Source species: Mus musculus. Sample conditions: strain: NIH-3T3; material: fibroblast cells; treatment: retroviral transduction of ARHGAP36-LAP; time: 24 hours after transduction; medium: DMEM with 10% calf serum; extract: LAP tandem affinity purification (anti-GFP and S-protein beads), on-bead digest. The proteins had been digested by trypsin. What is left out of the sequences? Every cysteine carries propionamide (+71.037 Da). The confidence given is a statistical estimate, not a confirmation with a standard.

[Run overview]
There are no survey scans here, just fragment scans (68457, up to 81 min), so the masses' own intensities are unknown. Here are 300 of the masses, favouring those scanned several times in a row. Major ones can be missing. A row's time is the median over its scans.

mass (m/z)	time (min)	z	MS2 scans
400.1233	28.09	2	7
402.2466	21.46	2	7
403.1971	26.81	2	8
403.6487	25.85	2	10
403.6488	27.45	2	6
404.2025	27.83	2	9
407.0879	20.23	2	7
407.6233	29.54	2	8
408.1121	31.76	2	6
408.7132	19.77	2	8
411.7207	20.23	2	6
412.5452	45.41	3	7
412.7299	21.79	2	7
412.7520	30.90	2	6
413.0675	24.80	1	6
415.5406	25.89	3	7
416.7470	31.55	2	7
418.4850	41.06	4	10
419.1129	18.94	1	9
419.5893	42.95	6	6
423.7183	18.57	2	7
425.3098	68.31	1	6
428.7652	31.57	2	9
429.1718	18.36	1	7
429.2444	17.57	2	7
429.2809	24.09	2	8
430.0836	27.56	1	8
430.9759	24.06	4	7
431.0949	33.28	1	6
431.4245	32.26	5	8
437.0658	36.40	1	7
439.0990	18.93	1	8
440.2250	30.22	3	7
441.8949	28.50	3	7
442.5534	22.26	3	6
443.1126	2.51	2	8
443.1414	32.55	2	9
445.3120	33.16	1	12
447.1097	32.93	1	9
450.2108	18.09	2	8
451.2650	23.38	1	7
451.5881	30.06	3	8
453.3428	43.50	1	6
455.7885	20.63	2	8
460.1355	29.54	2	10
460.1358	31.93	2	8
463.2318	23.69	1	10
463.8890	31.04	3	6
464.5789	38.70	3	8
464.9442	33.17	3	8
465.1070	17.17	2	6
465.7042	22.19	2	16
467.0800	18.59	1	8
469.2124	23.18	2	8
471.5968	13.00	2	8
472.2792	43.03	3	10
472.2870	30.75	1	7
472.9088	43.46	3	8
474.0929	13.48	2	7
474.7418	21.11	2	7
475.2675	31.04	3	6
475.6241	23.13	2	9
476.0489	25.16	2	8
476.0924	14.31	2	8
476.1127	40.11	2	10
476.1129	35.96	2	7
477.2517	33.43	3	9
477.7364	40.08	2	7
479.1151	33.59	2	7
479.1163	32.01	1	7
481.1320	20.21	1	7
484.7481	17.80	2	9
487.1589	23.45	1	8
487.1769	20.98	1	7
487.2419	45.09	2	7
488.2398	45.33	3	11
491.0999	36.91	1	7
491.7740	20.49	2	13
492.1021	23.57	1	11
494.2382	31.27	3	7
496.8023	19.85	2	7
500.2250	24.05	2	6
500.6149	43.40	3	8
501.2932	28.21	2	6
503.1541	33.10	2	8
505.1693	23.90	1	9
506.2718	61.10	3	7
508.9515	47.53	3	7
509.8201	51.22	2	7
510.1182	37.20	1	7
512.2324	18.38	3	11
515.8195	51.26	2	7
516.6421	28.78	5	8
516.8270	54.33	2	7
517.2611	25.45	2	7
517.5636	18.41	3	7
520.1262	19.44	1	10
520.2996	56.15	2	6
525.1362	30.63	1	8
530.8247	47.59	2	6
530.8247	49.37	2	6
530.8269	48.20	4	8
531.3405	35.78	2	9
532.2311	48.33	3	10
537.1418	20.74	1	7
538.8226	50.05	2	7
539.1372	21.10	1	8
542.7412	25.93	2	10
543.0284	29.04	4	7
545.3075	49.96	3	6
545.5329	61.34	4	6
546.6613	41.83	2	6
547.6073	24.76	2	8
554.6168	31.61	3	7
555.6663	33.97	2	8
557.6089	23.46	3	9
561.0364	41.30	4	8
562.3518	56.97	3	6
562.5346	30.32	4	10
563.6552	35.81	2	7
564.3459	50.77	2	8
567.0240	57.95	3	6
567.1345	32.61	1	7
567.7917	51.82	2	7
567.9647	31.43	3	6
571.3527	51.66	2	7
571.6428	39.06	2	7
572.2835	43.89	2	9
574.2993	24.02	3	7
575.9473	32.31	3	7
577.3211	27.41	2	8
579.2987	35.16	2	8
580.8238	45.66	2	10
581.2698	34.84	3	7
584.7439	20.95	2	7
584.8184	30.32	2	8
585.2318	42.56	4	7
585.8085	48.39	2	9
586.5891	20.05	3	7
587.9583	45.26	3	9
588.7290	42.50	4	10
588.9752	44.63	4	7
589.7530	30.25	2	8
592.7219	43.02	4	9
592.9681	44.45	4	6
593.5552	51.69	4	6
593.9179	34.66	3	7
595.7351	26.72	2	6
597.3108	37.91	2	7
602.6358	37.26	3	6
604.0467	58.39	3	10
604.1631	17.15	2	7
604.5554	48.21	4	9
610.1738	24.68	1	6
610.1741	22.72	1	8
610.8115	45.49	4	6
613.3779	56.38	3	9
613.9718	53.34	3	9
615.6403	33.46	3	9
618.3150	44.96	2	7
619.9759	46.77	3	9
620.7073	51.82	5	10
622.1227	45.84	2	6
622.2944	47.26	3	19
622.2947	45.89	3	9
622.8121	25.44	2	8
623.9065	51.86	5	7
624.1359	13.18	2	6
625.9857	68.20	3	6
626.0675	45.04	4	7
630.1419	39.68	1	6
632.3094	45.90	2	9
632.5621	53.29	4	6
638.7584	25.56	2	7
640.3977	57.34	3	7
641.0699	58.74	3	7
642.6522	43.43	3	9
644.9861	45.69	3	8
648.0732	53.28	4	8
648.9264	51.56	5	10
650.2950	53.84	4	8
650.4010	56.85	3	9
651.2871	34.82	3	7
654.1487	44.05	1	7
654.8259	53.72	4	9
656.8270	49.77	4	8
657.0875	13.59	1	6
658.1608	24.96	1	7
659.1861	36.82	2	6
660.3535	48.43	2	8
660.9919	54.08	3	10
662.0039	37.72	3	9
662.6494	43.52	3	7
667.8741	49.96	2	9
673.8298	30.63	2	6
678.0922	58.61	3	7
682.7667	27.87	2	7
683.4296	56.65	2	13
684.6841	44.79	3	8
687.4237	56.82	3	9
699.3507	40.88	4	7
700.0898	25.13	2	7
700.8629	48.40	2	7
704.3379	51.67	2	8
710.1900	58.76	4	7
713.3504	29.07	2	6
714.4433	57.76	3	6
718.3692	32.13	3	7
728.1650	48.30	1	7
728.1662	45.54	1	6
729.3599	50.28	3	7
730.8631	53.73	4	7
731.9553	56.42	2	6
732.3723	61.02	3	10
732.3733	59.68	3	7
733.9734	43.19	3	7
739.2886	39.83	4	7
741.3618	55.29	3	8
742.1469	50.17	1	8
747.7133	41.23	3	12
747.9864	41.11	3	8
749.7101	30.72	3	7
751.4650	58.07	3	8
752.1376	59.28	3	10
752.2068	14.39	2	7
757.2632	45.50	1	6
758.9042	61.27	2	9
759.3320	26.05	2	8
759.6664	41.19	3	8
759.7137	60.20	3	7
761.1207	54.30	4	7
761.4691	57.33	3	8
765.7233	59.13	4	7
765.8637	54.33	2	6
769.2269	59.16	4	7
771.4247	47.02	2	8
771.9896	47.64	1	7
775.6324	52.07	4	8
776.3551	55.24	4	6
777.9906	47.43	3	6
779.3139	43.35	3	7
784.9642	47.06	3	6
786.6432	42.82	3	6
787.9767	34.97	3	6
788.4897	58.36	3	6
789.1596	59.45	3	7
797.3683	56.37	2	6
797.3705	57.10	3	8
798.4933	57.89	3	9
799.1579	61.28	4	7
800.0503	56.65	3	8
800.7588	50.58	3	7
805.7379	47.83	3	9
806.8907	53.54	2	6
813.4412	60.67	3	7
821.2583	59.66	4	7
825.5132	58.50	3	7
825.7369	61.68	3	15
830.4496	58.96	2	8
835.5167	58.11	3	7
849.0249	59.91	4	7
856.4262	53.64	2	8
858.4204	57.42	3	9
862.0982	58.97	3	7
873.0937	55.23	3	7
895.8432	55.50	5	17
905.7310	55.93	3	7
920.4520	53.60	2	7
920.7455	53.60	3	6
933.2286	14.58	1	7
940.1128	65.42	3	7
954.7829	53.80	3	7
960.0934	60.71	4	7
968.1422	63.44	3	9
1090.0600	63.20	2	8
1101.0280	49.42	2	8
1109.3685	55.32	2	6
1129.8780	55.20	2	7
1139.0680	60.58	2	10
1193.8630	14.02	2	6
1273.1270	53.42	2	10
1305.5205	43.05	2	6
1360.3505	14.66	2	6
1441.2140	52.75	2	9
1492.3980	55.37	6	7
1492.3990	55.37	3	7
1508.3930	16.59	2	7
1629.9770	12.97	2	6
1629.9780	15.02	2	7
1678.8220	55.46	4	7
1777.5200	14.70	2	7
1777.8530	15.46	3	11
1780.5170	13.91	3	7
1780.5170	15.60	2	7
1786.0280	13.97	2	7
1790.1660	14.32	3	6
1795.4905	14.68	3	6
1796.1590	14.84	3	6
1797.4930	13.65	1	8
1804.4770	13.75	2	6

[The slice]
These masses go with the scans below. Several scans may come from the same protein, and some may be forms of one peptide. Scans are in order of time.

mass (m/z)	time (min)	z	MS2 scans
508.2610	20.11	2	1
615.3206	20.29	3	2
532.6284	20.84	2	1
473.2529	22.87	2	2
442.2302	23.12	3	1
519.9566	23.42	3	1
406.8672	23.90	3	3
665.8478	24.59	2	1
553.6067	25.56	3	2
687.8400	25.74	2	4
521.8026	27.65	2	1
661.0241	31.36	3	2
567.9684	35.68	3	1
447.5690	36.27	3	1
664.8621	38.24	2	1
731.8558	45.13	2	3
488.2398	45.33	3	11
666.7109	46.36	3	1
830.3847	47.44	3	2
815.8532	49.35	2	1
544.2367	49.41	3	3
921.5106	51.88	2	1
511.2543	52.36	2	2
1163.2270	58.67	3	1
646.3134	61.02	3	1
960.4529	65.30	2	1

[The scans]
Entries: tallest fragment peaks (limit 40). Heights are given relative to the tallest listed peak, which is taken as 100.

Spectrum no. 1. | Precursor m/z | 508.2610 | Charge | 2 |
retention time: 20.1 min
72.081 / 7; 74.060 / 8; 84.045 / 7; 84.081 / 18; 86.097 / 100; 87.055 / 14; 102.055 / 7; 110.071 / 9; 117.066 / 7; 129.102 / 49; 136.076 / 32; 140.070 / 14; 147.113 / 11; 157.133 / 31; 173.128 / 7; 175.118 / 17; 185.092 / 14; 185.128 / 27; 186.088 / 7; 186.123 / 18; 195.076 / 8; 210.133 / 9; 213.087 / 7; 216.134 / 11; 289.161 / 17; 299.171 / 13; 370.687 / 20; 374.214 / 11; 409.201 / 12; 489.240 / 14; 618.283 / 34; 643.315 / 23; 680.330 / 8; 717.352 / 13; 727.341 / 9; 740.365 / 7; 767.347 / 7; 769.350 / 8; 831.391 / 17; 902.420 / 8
Possible sequences:
1. LANVEDQAR [secure, 99%]
Fragment annotation: 72.08 = V immonium, 84.05 = E-18 immonium, 86.10 = L/I immonium, 87.06 = N immonium, 102.06 = E immonium, 157.13 = a2, 175.12 = y1, 185.13 = b2, 186.09 = internal AN, 299.17 = b3, 374.21 = y3, 489.24 = y4, 618.28 = y5, 717.35 = y6, 831.39 = y7

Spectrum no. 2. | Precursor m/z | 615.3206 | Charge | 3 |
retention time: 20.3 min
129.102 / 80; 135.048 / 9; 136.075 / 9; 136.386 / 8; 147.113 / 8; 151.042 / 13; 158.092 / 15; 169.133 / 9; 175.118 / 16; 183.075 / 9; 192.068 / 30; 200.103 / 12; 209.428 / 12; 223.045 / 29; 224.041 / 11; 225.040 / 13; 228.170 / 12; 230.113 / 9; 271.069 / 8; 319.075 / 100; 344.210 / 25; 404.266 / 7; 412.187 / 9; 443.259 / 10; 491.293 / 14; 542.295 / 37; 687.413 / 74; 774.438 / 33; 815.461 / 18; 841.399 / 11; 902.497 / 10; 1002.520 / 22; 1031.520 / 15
Possible sequences:
1. NAKDIPSDTQSPVSTKR [secure, 99%]
Fragment annotation: 158.09 = a2, 175.12 = y1, 344.21 = y6^2, 404.27 = y3, 412.19 = b4-17, 491.29 = y4, 542.30 = b5, 687.41 = y6, 774.44 = y7, 841.40 = b8, 902.50 = y8

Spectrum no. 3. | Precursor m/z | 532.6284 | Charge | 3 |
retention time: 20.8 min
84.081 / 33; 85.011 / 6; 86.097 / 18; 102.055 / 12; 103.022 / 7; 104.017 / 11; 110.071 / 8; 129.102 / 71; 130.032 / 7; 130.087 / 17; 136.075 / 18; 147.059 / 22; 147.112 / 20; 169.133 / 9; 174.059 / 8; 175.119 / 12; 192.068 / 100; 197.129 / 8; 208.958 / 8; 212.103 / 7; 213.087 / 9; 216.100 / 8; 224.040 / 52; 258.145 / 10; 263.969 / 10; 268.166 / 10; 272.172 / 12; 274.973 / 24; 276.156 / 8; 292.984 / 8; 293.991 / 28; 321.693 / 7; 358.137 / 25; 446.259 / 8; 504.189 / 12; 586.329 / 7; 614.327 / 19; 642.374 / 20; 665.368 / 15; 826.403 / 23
Possible sequences:
1. ALRDSAPDKPVAVEK [probable, 90%]
Fragment annotation: 84.08 = K-17 immonium, 86.10 = L/I immonium, 102.06 = E immonium, 129.10 = y1-18, 130.09 = y1-17, 147.11 = y1, 258.15 = y2-18, 268.17 = internal PVA, 276.16 = y2, 321.69 = y6^2, 446.26 = y4, 586.33 = a6, 614.33 = b6, 642.37 = y6, 826.40 = b8

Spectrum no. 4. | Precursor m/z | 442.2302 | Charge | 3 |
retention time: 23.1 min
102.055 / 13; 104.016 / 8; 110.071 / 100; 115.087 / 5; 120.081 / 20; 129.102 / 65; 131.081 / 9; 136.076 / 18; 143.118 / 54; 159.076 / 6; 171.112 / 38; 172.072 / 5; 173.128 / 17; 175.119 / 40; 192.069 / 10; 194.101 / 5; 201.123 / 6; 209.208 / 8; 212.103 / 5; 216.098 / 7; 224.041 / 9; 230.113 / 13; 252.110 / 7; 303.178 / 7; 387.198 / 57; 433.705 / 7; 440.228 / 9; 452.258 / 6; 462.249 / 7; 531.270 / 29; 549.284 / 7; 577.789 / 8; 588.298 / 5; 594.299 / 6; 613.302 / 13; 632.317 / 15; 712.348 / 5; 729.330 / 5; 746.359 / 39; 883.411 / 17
Possible sequences:
1. VAASLHNTPMGAR [secure, 99%]
Fragment annotation: 110.07 = H immonium, 131.08 = internal AS-28, 143.12 = a2, 159.08 = internal AS, 171.11 = b2, 173.13 = internal SL-28, 175.12 = y1, 201.12 = internal SL, 212.10 = internal AAS-18, 216.10 = internal NT, 230.11 = internal AAS, 252.11 = internal HN, 303.18 = y3, 531.27 = y5, 577.79 = y11^2, 613.30 = y12^2, 632.32 = y6, 729.33 = y7-17, 746.36 = y7, 883.41 = y8

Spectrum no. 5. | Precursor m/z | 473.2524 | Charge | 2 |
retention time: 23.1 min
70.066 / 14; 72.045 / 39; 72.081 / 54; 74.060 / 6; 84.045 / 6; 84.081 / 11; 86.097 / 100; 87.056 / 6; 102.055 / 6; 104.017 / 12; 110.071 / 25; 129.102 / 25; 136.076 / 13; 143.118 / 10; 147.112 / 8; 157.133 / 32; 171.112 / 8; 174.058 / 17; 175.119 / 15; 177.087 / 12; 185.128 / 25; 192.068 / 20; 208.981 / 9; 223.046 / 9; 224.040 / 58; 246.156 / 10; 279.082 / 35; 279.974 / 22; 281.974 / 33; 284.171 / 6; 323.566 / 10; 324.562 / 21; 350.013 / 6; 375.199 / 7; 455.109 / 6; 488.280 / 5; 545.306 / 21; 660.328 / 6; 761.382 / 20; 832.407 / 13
Possible sequences:
1. IATDGIEAR [secure, 99%]
Fragment annotation: 74.06 = T immonium, 84.05 = E-18 immonium, 86.10 = L/I immonium, 102.06 = E immonium, 157.13 = a2, 175.12 = y1, 185.13 = b2, 246.16 = y2, 375.20 = y3, 488.28 = y4, 545.31 = y5, 660.33 = y6, 761.38 = y7, 832.41 = y8

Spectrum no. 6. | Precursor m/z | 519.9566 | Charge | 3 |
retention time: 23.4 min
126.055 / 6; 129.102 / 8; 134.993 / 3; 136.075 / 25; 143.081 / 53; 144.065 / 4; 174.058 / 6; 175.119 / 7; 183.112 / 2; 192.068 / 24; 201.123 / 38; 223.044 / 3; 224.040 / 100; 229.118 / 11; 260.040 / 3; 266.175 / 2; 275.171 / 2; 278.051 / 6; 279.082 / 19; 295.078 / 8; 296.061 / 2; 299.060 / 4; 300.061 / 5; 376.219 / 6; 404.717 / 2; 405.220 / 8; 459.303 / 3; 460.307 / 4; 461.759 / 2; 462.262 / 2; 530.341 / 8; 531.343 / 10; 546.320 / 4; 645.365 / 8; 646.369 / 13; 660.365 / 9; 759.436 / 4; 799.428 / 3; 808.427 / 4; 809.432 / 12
Possible sequences:
1. VKASTPSQVNGITGAK [probable, 90%]
Fragment annotation: 129.10 = y1-18, 201.12 = y2-17, 275.17 = y3, 376.22 = y4, 546.32 = y6, 660.37 = y7, 759.44 = y8, 799.43 = b8

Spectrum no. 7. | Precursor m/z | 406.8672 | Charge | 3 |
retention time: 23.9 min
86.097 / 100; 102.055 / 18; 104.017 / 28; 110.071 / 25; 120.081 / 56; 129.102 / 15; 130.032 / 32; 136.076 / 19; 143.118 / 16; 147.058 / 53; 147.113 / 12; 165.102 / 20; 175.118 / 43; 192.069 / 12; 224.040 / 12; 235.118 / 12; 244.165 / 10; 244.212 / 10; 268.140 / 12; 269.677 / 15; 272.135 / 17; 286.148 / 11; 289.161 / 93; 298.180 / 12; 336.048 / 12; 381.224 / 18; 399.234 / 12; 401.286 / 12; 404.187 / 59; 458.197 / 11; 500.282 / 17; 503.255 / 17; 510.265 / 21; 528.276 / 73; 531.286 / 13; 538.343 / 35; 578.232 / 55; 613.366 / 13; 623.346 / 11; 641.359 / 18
Possible sequences:
1. ERLELCDNR [secure, 99%]
Fragment annotation: 86.10 = L/I immonium, 102.06 = a1, 175.12 = y1, 268.14 = b2-18, 272.14 = y2-17, 286.15 = b2, 289.16 = y2, 381.22 = b3-18, 399.23 = b3, 404.19 = y3, 500.28 = a4, 510.27 = b4-18, 528.28 = b4, 578.23 = y4, 613.37 = a5, 623.35 = b5-18, 641.36 = b5

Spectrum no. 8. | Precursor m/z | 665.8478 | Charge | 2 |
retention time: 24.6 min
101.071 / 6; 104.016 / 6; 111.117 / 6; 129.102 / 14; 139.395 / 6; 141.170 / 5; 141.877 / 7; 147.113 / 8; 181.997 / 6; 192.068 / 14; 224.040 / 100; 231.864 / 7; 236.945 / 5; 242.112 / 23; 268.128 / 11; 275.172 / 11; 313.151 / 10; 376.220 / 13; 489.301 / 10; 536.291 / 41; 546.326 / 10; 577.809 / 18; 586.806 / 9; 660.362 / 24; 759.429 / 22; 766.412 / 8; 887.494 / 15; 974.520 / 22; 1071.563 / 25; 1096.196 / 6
Compared with scan 6, the neutral mass is about 227.17 Da lighter. Shared peaks include scan 6's y3, y4, y6, y7 and y8.
Possible sequences:
1. ASTPSQVNGITGAK [secure, 99%]
Fragment annotation: 101.07 = Q immonium, 129.10 = y1-18, 147.11 = y1, 242.11 = b3-18, 275.17 = y3, 313.15 = internal PSQ, 376.22 = y4, 489.30 = y5, 536.29 = y11^2, 546.33 = y6, 577.81 = y12-18^2, 586.81 = y12^2, 660.36 = y7, 759.43 = y8, 887.49 = y9, 974.52 = y10, 1071.56 = y11

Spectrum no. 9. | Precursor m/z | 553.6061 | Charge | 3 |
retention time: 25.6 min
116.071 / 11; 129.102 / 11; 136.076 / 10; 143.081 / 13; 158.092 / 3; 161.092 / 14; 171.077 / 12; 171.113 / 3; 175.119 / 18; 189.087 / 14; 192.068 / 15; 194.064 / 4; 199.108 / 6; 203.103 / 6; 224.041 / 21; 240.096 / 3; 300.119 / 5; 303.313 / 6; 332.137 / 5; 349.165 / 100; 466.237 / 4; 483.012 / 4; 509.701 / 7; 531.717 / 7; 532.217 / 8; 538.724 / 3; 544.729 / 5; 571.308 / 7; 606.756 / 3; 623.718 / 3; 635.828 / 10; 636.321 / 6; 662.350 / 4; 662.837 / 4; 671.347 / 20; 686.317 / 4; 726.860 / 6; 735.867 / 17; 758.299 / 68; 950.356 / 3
Possible sequences:
1. STEAESILHSEGSRR [probable, 90%]
Fragment annotation: 158.09 = y1-17, 161.09 = a2, 171.08 = b2-18, 175.12 = y1, 189.09 = b2, 300.12 = b3-18, 571.31 = y10^2, 635.83 = y11^2, 662.84 = y12-17^2, 671.35 = y12^2, 726.86 = y13-18^2, 735.87 = y13^2

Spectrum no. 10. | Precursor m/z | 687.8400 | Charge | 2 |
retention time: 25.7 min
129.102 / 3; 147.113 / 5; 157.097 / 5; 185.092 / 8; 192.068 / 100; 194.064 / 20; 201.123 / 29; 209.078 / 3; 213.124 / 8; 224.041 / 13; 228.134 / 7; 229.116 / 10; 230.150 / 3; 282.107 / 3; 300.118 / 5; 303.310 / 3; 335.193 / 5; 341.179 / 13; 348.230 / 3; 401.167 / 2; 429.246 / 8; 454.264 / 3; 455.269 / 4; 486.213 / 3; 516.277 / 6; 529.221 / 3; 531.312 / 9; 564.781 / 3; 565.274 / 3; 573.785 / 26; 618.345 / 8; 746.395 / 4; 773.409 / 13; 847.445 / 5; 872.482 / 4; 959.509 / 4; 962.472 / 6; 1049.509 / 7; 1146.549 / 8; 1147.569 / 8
Possible sequences:
1. DIPSDTQSPVSTK [secure, 99%]
Fragment annotation: 129.10 = y1-18, 147.11 = y1, 201.12 = a2, 229.12 = b2, 230.15 = y2-18, 282.11 = internal PSD-18, 300.12 = internal PSD, 335.19 = y3, 401.17 = internal PSDT, 529.22 = internal PSDTQ, 531.31 = y5, 564.78 = y11-18^2, 565.27 = y11-17^2, 573.79 = y11^2, 618.35 = y6, 746.40 = y7, 847.45 = y8, 962.47 = y9, 1049.51 = y10, 1146.55 = y11

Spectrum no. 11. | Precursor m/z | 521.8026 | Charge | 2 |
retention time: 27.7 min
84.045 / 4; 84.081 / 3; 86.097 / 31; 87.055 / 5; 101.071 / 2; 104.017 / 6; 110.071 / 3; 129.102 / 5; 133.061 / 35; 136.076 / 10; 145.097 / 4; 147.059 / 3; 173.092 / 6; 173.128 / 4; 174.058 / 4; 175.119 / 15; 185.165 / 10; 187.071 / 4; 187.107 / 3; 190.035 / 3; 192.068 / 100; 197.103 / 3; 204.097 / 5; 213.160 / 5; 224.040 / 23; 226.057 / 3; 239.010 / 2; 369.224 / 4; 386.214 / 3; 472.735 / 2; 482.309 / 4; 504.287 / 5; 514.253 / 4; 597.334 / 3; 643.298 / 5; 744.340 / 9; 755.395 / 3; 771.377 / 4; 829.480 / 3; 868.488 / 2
Possible sequences:
1. GRAEEVLLR [probable, 90%]
Fragment annotation: 84.05 = E-18 immonium, 86.10 = L/I immonium, 175.12 = y1, 197.10 = b2-17, 755.40 = b7, 829.48 = y7, 868.49 = b8

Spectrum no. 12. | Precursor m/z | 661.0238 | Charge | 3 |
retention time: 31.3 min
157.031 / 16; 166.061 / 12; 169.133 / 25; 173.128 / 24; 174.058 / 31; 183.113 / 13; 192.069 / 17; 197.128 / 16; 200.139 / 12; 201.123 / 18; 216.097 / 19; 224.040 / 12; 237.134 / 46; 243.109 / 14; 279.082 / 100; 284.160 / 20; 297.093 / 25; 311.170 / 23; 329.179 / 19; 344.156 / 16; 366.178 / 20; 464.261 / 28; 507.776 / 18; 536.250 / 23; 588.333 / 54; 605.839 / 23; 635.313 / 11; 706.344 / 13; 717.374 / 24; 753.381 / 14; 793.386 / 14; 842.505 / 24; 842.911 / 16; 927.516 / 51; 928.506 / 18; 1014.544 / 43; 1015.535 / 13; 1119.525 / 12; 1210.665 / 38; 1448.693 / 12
Possible sequences:
1. LSQVNGATPVSPIEPESKK [probable, 90%]
Fragment annotation: 169.13 = internal PV-28, 173.13 = a2, 183.11 = b2-18, 197.13 = internal PV, 201.12 = b2, 216.10 = internal SQ, 243.11 = internal NGA, 284.16 = internal PVS, 311.17 = b3-18, 329.18 = b3, 344.16 = internal NGAT, 464.26 = y8^2, 507.78 = y9^2, 588.33 = y5, 605.84 = y11^2, 717.37 = y6, 753.38 = b8-18, 927.52 = y8, 1014.54 = y9, 1210.67 = y11

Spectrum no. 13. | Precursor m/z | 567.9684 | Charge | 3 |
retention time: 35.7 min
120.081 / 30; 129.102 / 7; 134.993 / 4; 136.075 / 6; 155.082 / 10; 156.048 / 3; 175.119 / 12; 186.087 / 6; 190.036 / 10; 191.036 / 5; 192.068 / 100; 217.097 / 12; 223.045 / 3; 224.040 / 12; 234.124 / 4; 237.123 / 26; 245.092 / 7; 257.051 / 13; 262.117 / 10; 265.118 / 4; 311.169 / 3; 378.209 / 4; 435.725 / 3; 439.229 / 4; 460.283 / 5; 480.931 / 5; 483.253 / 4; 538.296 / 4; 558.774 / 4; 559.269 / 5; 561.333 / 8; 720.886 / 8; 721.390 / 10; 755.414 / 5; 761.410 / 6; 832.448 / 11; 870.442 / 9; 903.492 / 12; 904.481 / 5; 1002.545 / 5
Possible sequences:
1. FNPGVGQVAATDEIKR [probable, 90%]
Fragment annotation: 120.08 = F immonium, 175.12 = y1, 234.12 = a2, 245.09 = b2-17, 262.12 = b2, 311.17 = internal PGVG, 439.23 = internal PGVGQ, 480.93 = y14^3, 538.30 = internal PGVGQV, 720.89 = y14^2, 721.39 = y14^2 iso1, 761.41 = y6, 832.45 = y7, 870.44 = b9, 903.49 = y8, 1002.55 = y9

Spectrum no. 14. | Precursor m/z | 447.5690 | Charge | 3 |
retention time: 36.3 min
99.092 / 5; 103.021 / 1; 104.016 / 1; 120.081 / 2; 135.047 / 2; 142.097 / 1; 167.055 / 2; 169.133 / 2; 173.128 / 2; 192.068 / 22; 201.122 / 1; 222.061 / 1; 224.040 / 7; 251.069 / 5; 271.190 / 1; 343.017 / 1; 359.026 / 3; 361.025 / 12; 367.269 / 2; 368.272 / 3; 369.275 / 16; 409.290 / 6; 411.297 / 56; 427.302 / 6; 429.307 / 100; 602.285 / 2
Possible sequences:
1. LSPVGWVSSSHGK [uncertain, 60%]
Fragment annotation: 173.13 = a2, 201.12 = b2, 602.29 = y6

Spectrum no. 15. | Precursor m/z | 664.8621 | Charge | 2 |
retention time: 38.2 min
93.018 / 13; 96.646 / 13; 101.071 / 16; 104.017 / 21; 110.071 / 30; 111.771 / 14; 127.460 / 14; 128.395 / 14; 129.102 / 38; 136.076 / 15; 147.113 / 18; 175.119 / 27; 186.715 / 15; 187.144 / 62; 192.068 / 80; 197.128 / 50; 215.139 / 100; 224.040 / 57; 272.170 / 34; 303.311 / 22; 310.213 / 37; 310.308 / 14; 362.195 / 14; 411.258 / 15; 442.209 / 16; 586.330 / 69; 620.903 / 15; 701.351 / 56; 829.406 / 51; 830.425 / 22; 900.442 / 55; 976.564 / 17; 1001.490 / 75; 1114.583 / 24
Possible sequences:
1. LTLTAQDGGSLPR [secure, 99%]
Fragment annotation: 101.07 = Q immonium, 175.12 = y1, 187.14 = a2, 197.13 = b2-18, 215.14 = b2, 272.17 = y2, 310.21 = b3-18, 411.26 = b4-18, 442.21 = y9-17^2, 586.33 = y6, 701.35 = y7, 829.41 = y8, 900.44 = y9, 1001.49 = y10, 1114.58 = y11

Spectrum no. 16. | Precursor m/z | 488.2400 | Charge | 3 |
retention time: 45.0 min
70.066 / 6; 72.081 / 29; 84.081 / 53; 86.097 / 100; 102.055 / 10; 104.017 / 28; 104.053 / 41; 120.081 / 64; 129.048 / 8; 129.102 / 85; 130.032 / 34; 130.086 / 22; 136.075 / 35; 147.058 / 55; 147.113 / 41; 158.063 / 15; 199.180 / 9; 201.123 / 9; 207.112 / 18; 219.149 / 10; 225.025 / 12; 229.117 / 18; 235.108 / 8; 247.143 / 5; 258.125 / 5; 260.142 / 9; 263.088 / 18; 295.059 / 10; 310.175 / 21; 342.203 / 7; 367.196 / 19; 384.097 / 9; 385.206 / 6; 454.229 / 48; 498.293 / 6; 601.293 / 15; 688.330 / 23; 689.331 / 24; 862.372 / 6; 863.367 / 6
Possible sequences:
1. MKVELCSFSGYK [secure, 99%]
Fragment annotation: 72.08 = V immonium, 84.08 = K-17 immonium, 86.10 = L/I immonium, 102.06 = E immonium, 104.05 = M immonium, 120.08 = F immonium, 129.10 = y1-18, 130.09 = y1-17, 136.08 = Y immonium, 147.11 = y1, 201.12 = internal VE-28, 207.11 = internal SF-28, 229.12 = internal VE, 235.11 = internal SF, 260.14 = b2, 310.18 = y2, 342.20 = internal VEL, 367.20 = y3, 454.23 = y4, 601.29 = y5, 688.33 = y6, 862.37 = y7

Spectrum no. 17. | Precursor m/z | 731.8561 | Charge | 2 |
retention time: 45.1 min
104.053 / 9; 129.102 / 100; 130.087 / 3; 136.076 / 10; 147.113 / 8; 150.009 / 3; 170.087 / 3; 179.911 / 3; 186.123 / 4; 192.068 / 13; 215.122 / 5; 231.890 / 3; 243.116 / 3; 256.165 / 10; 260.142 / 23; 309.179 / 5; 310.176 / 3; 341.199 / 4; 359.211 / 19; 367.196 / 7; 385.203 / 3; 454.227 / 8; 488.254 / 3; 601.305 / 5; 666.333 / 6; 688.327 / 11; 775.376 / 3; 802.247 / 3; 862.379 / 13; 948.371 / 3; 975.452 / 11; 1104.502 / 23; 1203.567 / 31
The same neutral mass as scan 16, at another charge and at about the same time. Recurring here: scan 16's b2, y1, y2, y3, y4, y5, y6 and y7.
Possible sequences:
1. MKVELCSFSGYK [secure, 99%]
Fragment annotation: 104.05 = M immonium, 129.10 = y1-18, 130.09 = y1-17, 136.08 = Y immonium, 147.11 = y1, 243.12 = b2-17, 260.14 = b2, 310.18 = y2, 341.20 = b3-18, 359.21 = b3, 367.20 = y3, 454.23 = y4, 488.25 = b4, 601.31 = y5, 666.33 = y11^2, 688.33 = y6, 775.38 = b6, 862.38 = y7, 975.45 = y8, 1104.50 = y9, 1203.57 = y10

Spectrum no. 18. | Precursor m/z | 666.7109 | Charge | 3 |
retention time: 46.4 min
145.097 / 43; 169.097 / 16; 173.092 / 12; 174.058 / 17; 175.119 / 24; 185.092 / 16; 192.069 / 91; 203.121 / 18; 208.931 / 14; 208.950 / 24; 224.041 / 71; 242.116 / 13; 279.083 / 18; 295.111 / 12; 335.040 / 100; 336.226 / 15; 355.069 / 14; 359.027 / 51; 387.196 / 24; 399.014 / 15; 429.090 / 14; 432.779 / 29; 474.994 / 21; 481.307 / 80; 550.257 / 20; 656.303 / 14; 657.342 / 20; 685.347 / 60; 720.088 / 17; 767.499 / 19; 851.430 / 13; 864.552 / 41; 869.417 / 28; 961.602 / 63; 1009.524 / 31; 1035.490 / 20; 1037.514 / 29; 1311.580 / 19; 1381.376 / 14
Possible sequences:
1. RMASPAAPSPAPPPISPIIK [probable, 90%]
Fragment annotation: 432.78 = y8^2, 481.31 = y9^2, 657.34 = a7, 685.35 = b7, 767.50 = y7, 864.55 = y8, 961.60 = y9, 1009.52 = a11, 1037.51 = b11

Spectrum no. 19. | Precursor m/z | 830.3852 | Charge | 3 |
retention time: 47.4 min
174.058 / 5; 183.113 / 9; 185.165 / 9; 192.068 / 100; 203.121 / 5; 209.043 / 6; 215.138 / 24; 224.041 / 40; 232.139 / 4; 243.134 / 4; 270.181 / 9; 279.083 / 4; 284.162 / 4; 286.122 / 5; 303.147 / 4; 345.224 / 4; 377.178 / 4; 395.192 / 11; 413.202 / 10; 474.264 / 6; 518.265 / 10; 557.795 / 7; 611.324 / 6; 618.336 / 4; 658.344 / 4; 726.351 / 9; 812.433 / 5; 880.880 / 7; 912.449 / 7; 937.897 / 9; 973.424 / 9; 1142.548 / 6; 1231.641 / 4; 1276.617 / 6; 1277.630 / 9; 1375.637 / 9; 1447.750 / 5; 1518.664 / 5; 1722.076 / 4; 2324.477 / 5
Possible sequences:
1. EISTLANNQCMATESVDHELGR [secure, 99%]
Fragment annotation: 215.14 = a2, 232.14 = y2, 243.13 = b2, 345.22 = y3, 413.20 = b4-18, 474.26 = y4, 611.32 = y5, 726.35 = y6, 880.88 = y15^2, 912.45 = y8, 937.90 = y16^2, 973.42 = y17^2, 1142.55 = y10, 1518.66 = y13

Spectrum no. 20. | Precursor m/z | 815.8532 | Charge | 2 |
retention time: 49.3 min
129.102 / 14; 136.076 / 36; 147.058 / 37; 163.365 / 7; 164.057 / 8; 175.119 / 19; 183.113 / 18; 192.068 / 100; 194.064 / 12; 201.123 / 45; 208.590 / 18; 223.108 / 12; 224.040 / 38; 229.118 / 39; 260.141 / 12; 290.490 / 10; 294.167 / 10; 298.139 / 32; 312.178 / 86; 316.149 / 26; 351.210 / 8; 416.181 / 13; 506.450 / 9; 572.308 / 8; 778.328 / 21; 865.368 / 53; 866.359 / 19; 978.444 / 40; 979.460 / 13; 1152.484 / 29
Possible sequences:
1. DLSYCLSGMYDHR [secure, 99%]
Fragment annotation: 136.08 = Y immonium, 175.12 = y1, 201.12 = a2, 229.12 = b2, 294.17 = y2-18, 298.14 = b3-18, 312.18 = y2, 316.15 = b3, 778.33 = y6, 865.37 = y7, 978.44 = y8, 1152.48 = y9

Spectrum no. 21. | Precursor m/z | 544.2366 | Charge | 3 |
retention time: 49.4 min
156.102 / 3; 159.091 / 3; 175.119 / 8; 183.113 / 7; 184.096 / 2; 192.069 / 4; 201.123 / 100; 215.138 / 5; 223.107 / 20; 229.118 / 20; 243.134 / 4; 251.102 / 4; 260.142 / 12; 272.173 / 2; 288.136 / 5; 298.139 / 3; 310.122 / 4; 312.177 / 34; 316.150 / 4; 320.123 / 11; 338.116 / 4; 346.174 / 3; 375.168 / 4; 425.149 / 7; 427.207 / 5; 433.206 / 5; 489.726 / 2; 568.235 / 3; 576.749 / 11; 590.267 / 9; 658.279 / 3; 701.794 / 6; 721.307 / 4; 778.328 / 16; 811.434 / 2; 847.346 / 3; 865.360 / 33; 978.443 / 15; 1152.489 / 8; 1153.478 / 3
Same neutral mass as scan 20, in a different charge state and at about the same time. Shared peaks include scan 20's b2, b3, y1, y2, y6, y7, y8 and y9.
Possible sequences:
1. DLSYCLSGMYDHR [secure, 99%]
Fragment annotation: 175.12 = y1, 201.12 = a2, 223.11 = internal SY-28, 229.12 = b2, 251.10 = internal SY, 260.14 = internal CL-28, 288.14 = internal CL, 298.14 = b3-18, 310.12 = internal YC-28, 312.18 = y2, 316.15 = b3, 338.12 = internal YC, 375.17 = internal CLS, 425.15 = internal SYC, 427.21 = y3, 489.73 = y8^2, 568.24 = y9-17^2, 576.75 = y9^2, 590.27 = y4, 658.28 = y10^2, 701.79 = y11^2, 721.31 = y5, 778.33 = y6, 847.35 = y7-18, 865.36 = y7, 978.44 = y8, 1152.49 = y9

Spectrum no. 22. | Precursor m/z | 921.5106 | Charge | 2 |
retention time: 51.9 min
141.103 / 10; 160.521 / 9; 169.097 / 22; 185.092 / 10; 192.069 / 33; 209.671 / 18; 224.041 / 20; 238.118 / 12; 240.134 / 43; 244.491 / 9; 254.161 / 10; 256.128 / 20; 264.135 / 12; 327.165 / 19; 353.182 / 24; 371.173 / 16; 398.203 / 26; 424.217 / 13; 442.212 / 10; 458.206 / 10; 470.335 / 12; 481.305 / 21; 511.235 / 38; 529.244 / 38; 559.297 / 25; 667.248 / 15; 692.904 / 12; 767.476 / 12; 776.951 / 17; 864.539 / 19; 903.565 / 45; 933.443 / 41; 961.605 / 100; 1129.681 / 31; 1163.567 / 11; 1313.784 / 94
Relative to scan 18, the neutral mass is about 156.10 Da lighter. Recurring here: scan 18's y8, y9 and y9^2. Shifted by that mass: that scan's b7 to 529.24 (b6 here).
Possible sequences:
1. MASPAAPSPAPPPISPIIK [probable, 90%]
Fragment annotation: 141.10 = internal PA-28, 169.10 = internal PA, 185.09 = internal SP, 238.12 = internal ASP-18, 240.13 = internal PAA, 256.13 = internal ASP, 327.17 = internal ASPA, 353.18 = internal APSP, 424.22 = internal PAAPS, 458.21 = b5, 470.34 = y4, 481.31 = y9^2, 511.24 = b6-18, 529.24 = b6, 692.90 = y14^2, 776.95 = y16^2, 864.54 = y8, 961.61 = y9, 1129.68 = y11, 1313.78 = y13

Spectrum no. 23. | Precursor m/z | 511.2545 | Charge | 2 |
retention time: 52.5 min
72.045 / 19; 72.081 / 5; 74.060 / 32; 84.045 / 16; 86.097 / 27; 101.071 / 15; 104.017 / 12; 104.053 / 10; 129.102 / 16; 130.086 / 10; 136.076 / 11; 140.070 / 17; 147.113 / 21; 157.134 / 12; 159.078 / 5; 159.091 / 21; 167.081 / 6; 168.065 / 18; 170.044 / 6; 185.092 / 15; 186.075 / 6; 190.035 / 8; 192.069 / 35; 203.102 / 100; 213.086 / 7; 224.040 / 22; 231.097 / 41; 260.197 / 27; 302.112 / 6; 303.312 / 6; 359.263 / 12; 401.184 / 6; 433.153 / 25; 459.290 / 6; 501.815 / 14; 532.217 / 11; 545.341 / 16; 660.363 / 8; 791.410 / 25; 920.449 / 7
Possible sequences:
1. TEMDWVLK [secure, 99%]
Fragment annotation: 72.08 = V immonium, 74.06 = a1, 84.05 = E-18 immonium, 86.10 = L/I immonium, 104.05 = M immonium, 129.10 = y1-18, 130.09 = y1-17, 147.11 = y1, 159.09 = W immonium, 203.10 = a2, 213.09 = b2-18, 231.10 = b2, 260.20 = y2, 302.11 = internal DW, 359.26 = y3, 433.15 = internal MDW, 532.22 = internal MDWV, 545.34 = y4, 660.36 = y5, 791.41 = y6, 920.45 = y7

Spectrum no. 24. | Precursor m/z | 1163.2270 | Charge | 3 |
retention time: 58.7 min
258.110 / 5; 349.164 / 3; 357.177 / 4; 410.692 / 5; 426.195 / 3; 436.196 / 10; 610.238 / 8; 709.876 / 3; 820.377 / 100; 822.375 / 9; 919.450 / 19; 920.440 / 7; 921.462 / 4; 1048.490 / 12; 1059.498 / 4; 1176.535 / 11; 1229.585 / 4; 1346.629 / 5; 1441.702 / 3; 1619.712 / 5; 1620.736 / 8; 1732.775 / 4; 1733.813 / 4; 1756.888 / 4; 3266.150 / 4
Possible sequences:
1. GILSSQTENEGLASGPDVLGTDGLQEVPLCSCR [probable, 90%]
Fragment annotation: 349.16 = y2, 357.18 = internal QEV, 410.69 = y6^2, 436.20 = y3, 610.24 = y4, 820.38 = y6, 919.45 = y7, 1048.49 = y8, 1059.50 = b10, 1176.54 = y9, 1229.59 = b12, 1346.63 = y11

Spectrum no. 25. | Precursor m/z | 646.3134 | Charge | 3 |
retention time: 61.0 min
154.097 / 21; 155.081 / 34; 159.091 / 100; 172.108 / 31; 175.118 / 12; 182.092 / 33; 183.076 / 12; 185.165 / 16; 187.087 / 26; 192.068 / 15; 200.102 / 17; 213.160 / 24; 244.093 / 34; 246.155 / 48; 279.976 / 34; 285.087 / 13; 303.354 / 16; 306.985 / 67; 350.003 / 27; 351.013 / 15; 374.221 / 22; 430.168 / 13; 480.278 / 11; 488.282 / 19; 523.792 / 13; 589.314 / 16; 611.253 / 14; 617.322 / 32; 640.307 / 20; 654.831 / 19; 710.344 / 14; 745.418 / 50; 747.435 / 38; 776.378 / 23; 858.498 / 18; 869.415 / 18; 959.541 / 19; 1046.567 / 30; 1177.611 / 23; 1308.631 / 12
Possible sequences:
1. QAWDQMMSTLKELEAR [secure, 99%]
Fragment annotation: 159.09 = W immonium, 172.11 = a2, 175.12 = y1, 182.09 = b2-18, 183.08 = b2-17, 200.10 = b2, 244.09 = internal DQ, 246.16 = y2, 430.17 = internal WDQ, 480.28 = y8^2, 488.28 = y4, 523.79 = y9^2, 589.31 = y10^2, 611.25 = b5-18, 617.32 = y5, 640.31 = p-18^3, 654.83 = y11^2, 710.34 = y12-17^2, 745.42 = y6, 776.38 = y13^2, 858.50 = y7, 869.42 = y14^2, 959.54 = y8, 1046.57 = y9, 1177.61 = y10

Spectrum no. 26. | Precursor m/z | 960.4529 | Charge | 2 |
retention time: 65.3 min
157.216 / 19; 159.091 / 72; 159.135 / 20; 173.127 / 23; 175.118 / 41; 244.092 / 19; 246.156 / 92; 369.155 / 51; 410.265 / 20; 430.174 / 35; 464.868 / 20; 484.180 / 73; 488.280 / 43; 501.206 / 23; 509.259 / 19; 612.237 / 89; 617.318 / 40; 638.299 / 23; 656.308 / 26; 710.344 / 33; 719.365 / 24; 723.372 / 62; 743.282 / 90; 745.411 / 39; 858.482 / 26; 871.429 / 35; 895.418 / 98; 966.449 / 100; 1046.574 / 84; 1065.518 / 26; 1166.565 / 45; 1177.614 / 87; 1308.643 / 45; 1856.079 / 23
Against scan 25, this peptide measures about 17.03 Da lighter. Shared peaks include that scan's y1, y2, y4, y5, y6, y9 and y10.
Possible sequences:
1. (pyro)-QAWDQMMSTLKELEAR [secure, 99%]
Fragment annotation: 159.09 = W immonium, 175.12 = y1, 244.09 = internal DQ, 246.16 = y2, 369.16 = b3, 484.18 = b4, 488.28 = y4, 501.21 = internal AWDQ, 612.24 = b5, 617.32 = y5, 710.34 = y12-17^2, 743.28 = b6, 745.41 = y6, 1046.57 = y9, 1177.61 = y10, 1308.64 = y11

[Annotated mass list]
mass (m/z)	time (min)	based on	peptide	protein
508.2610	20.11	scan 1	LANVEDQAR	Abt1
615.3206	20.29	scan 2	NAKDIPSDTQSPVSTKR	Mybbp1a
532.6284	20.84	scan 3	ALRDSAPDKPVAVEK	Ehmt1
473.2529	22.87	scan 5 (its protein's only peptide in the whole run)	IATDGIEAR	Ppp1r13l (rests on one peptide)
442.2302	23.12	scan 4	VAASLHNTPMGAR	Abt1
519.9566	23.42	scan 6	VKASTPSQVNGITGAK	Mybbp1a
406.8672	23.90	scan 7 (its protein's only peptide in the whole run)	ERLELCDNR	Uqcrh (rests on one peptide)
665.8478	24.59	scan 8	ASTPSQVNGITGAK	Mybbp1a
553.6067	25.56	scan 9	STEAESILHSEGSRR	Peak1
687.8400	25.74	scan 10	DIPSDTQSPVSTK	Mybbp1a
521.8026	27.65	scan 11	GRAEEVLLR	Peak1
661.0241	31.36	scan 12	LSQVNGATPVSPIEPESKK	Mybbp1a
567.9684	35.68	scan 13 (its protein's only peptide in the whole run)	FNPGVGQVAATDEIKR	Ubr2 (rests on one peptide)
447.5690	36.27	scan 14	LSPVGWVSSSHGK (uncertain)	Cdc42ep1, if the peptide is right
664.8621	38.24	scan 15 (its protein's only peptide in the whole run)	LTLTAQDGGSLPR	Pcdhb16 (rests on one peptide)
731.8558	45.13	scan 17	MKVELCSFSGYK	Rpl24
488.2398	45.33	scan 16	MKVELCSFSGYK	Rpl24
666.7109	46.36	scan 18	RMASPAAPSPAPPPISPIIK	Cdc42ep1
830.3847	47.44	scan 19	EISTLANNQCMATESVDHELGR	Ehmt1
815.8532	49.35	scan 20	DLSYCLSGMYDHR	Hnrnpf
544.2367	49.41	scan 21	DLSYCLSGMYDHR	Hnrnpf
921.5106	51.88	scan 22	MASPAAPSPAPPPISPIIK	Cdc42ep1
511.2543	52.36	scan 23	TEMDWVLK	Hnrnpf
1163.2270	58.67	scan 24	GILSSQTENEGLASGPDVLGTDGLQEVPLCSCR	Ehmt1
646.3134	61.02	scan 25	QAWDQMMSTLKELEAR	Mybbp1a
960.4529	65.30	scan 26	(pyro)-QAWDQMMSTLKELEAR	Mybbp1a

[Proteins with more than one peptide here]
- Scans 1 and 4: 2 peptides of Activator of basal transcription 1 (Abt1, Q9QYL7). These scans cover residues 124-136 and 239-247 of its 269 residues.
- Scans 2, 6, 8, 10, 12, 25 and 26: 6 peptides of Myb-binding protein 1A (Mybbp1a, Q7TPV4). These scans cover residues 569-584, 1154-1170, 1228-1243 and 1270-1288 of its 1344 residues.
- Scans 3, 19 and 24: 3 peptides of Histone-lysine N-methyltransferase EHMT1 (Ehmt1, Q5DW34). These scans cover residues 491-523, 531-552 and 992-1006 of its 1296 residues.
- Scans 9 and 11: 2 peptides of Inactive tyrosine-protein kinase PEAK1 (Peak1, Q69Z38). These scans cover residues 901-915 and 1011-1019 of its 1735 residues.
- Scans 18 and 22: 2 peptides of Cdc42 effector protein 1 (Cdc42ep1, Q91W92). These scans cover residues 98-117 of its 409 residues. Scan 14 may belong here too.
- Scans 20, 21 and 23: 2 peptides of Heterogeneous nuclear ribonucleoprotein F (Hnrnpf, Q9Z2X1). These scans cover residues 91-98 and 263-275 of its 415 residues.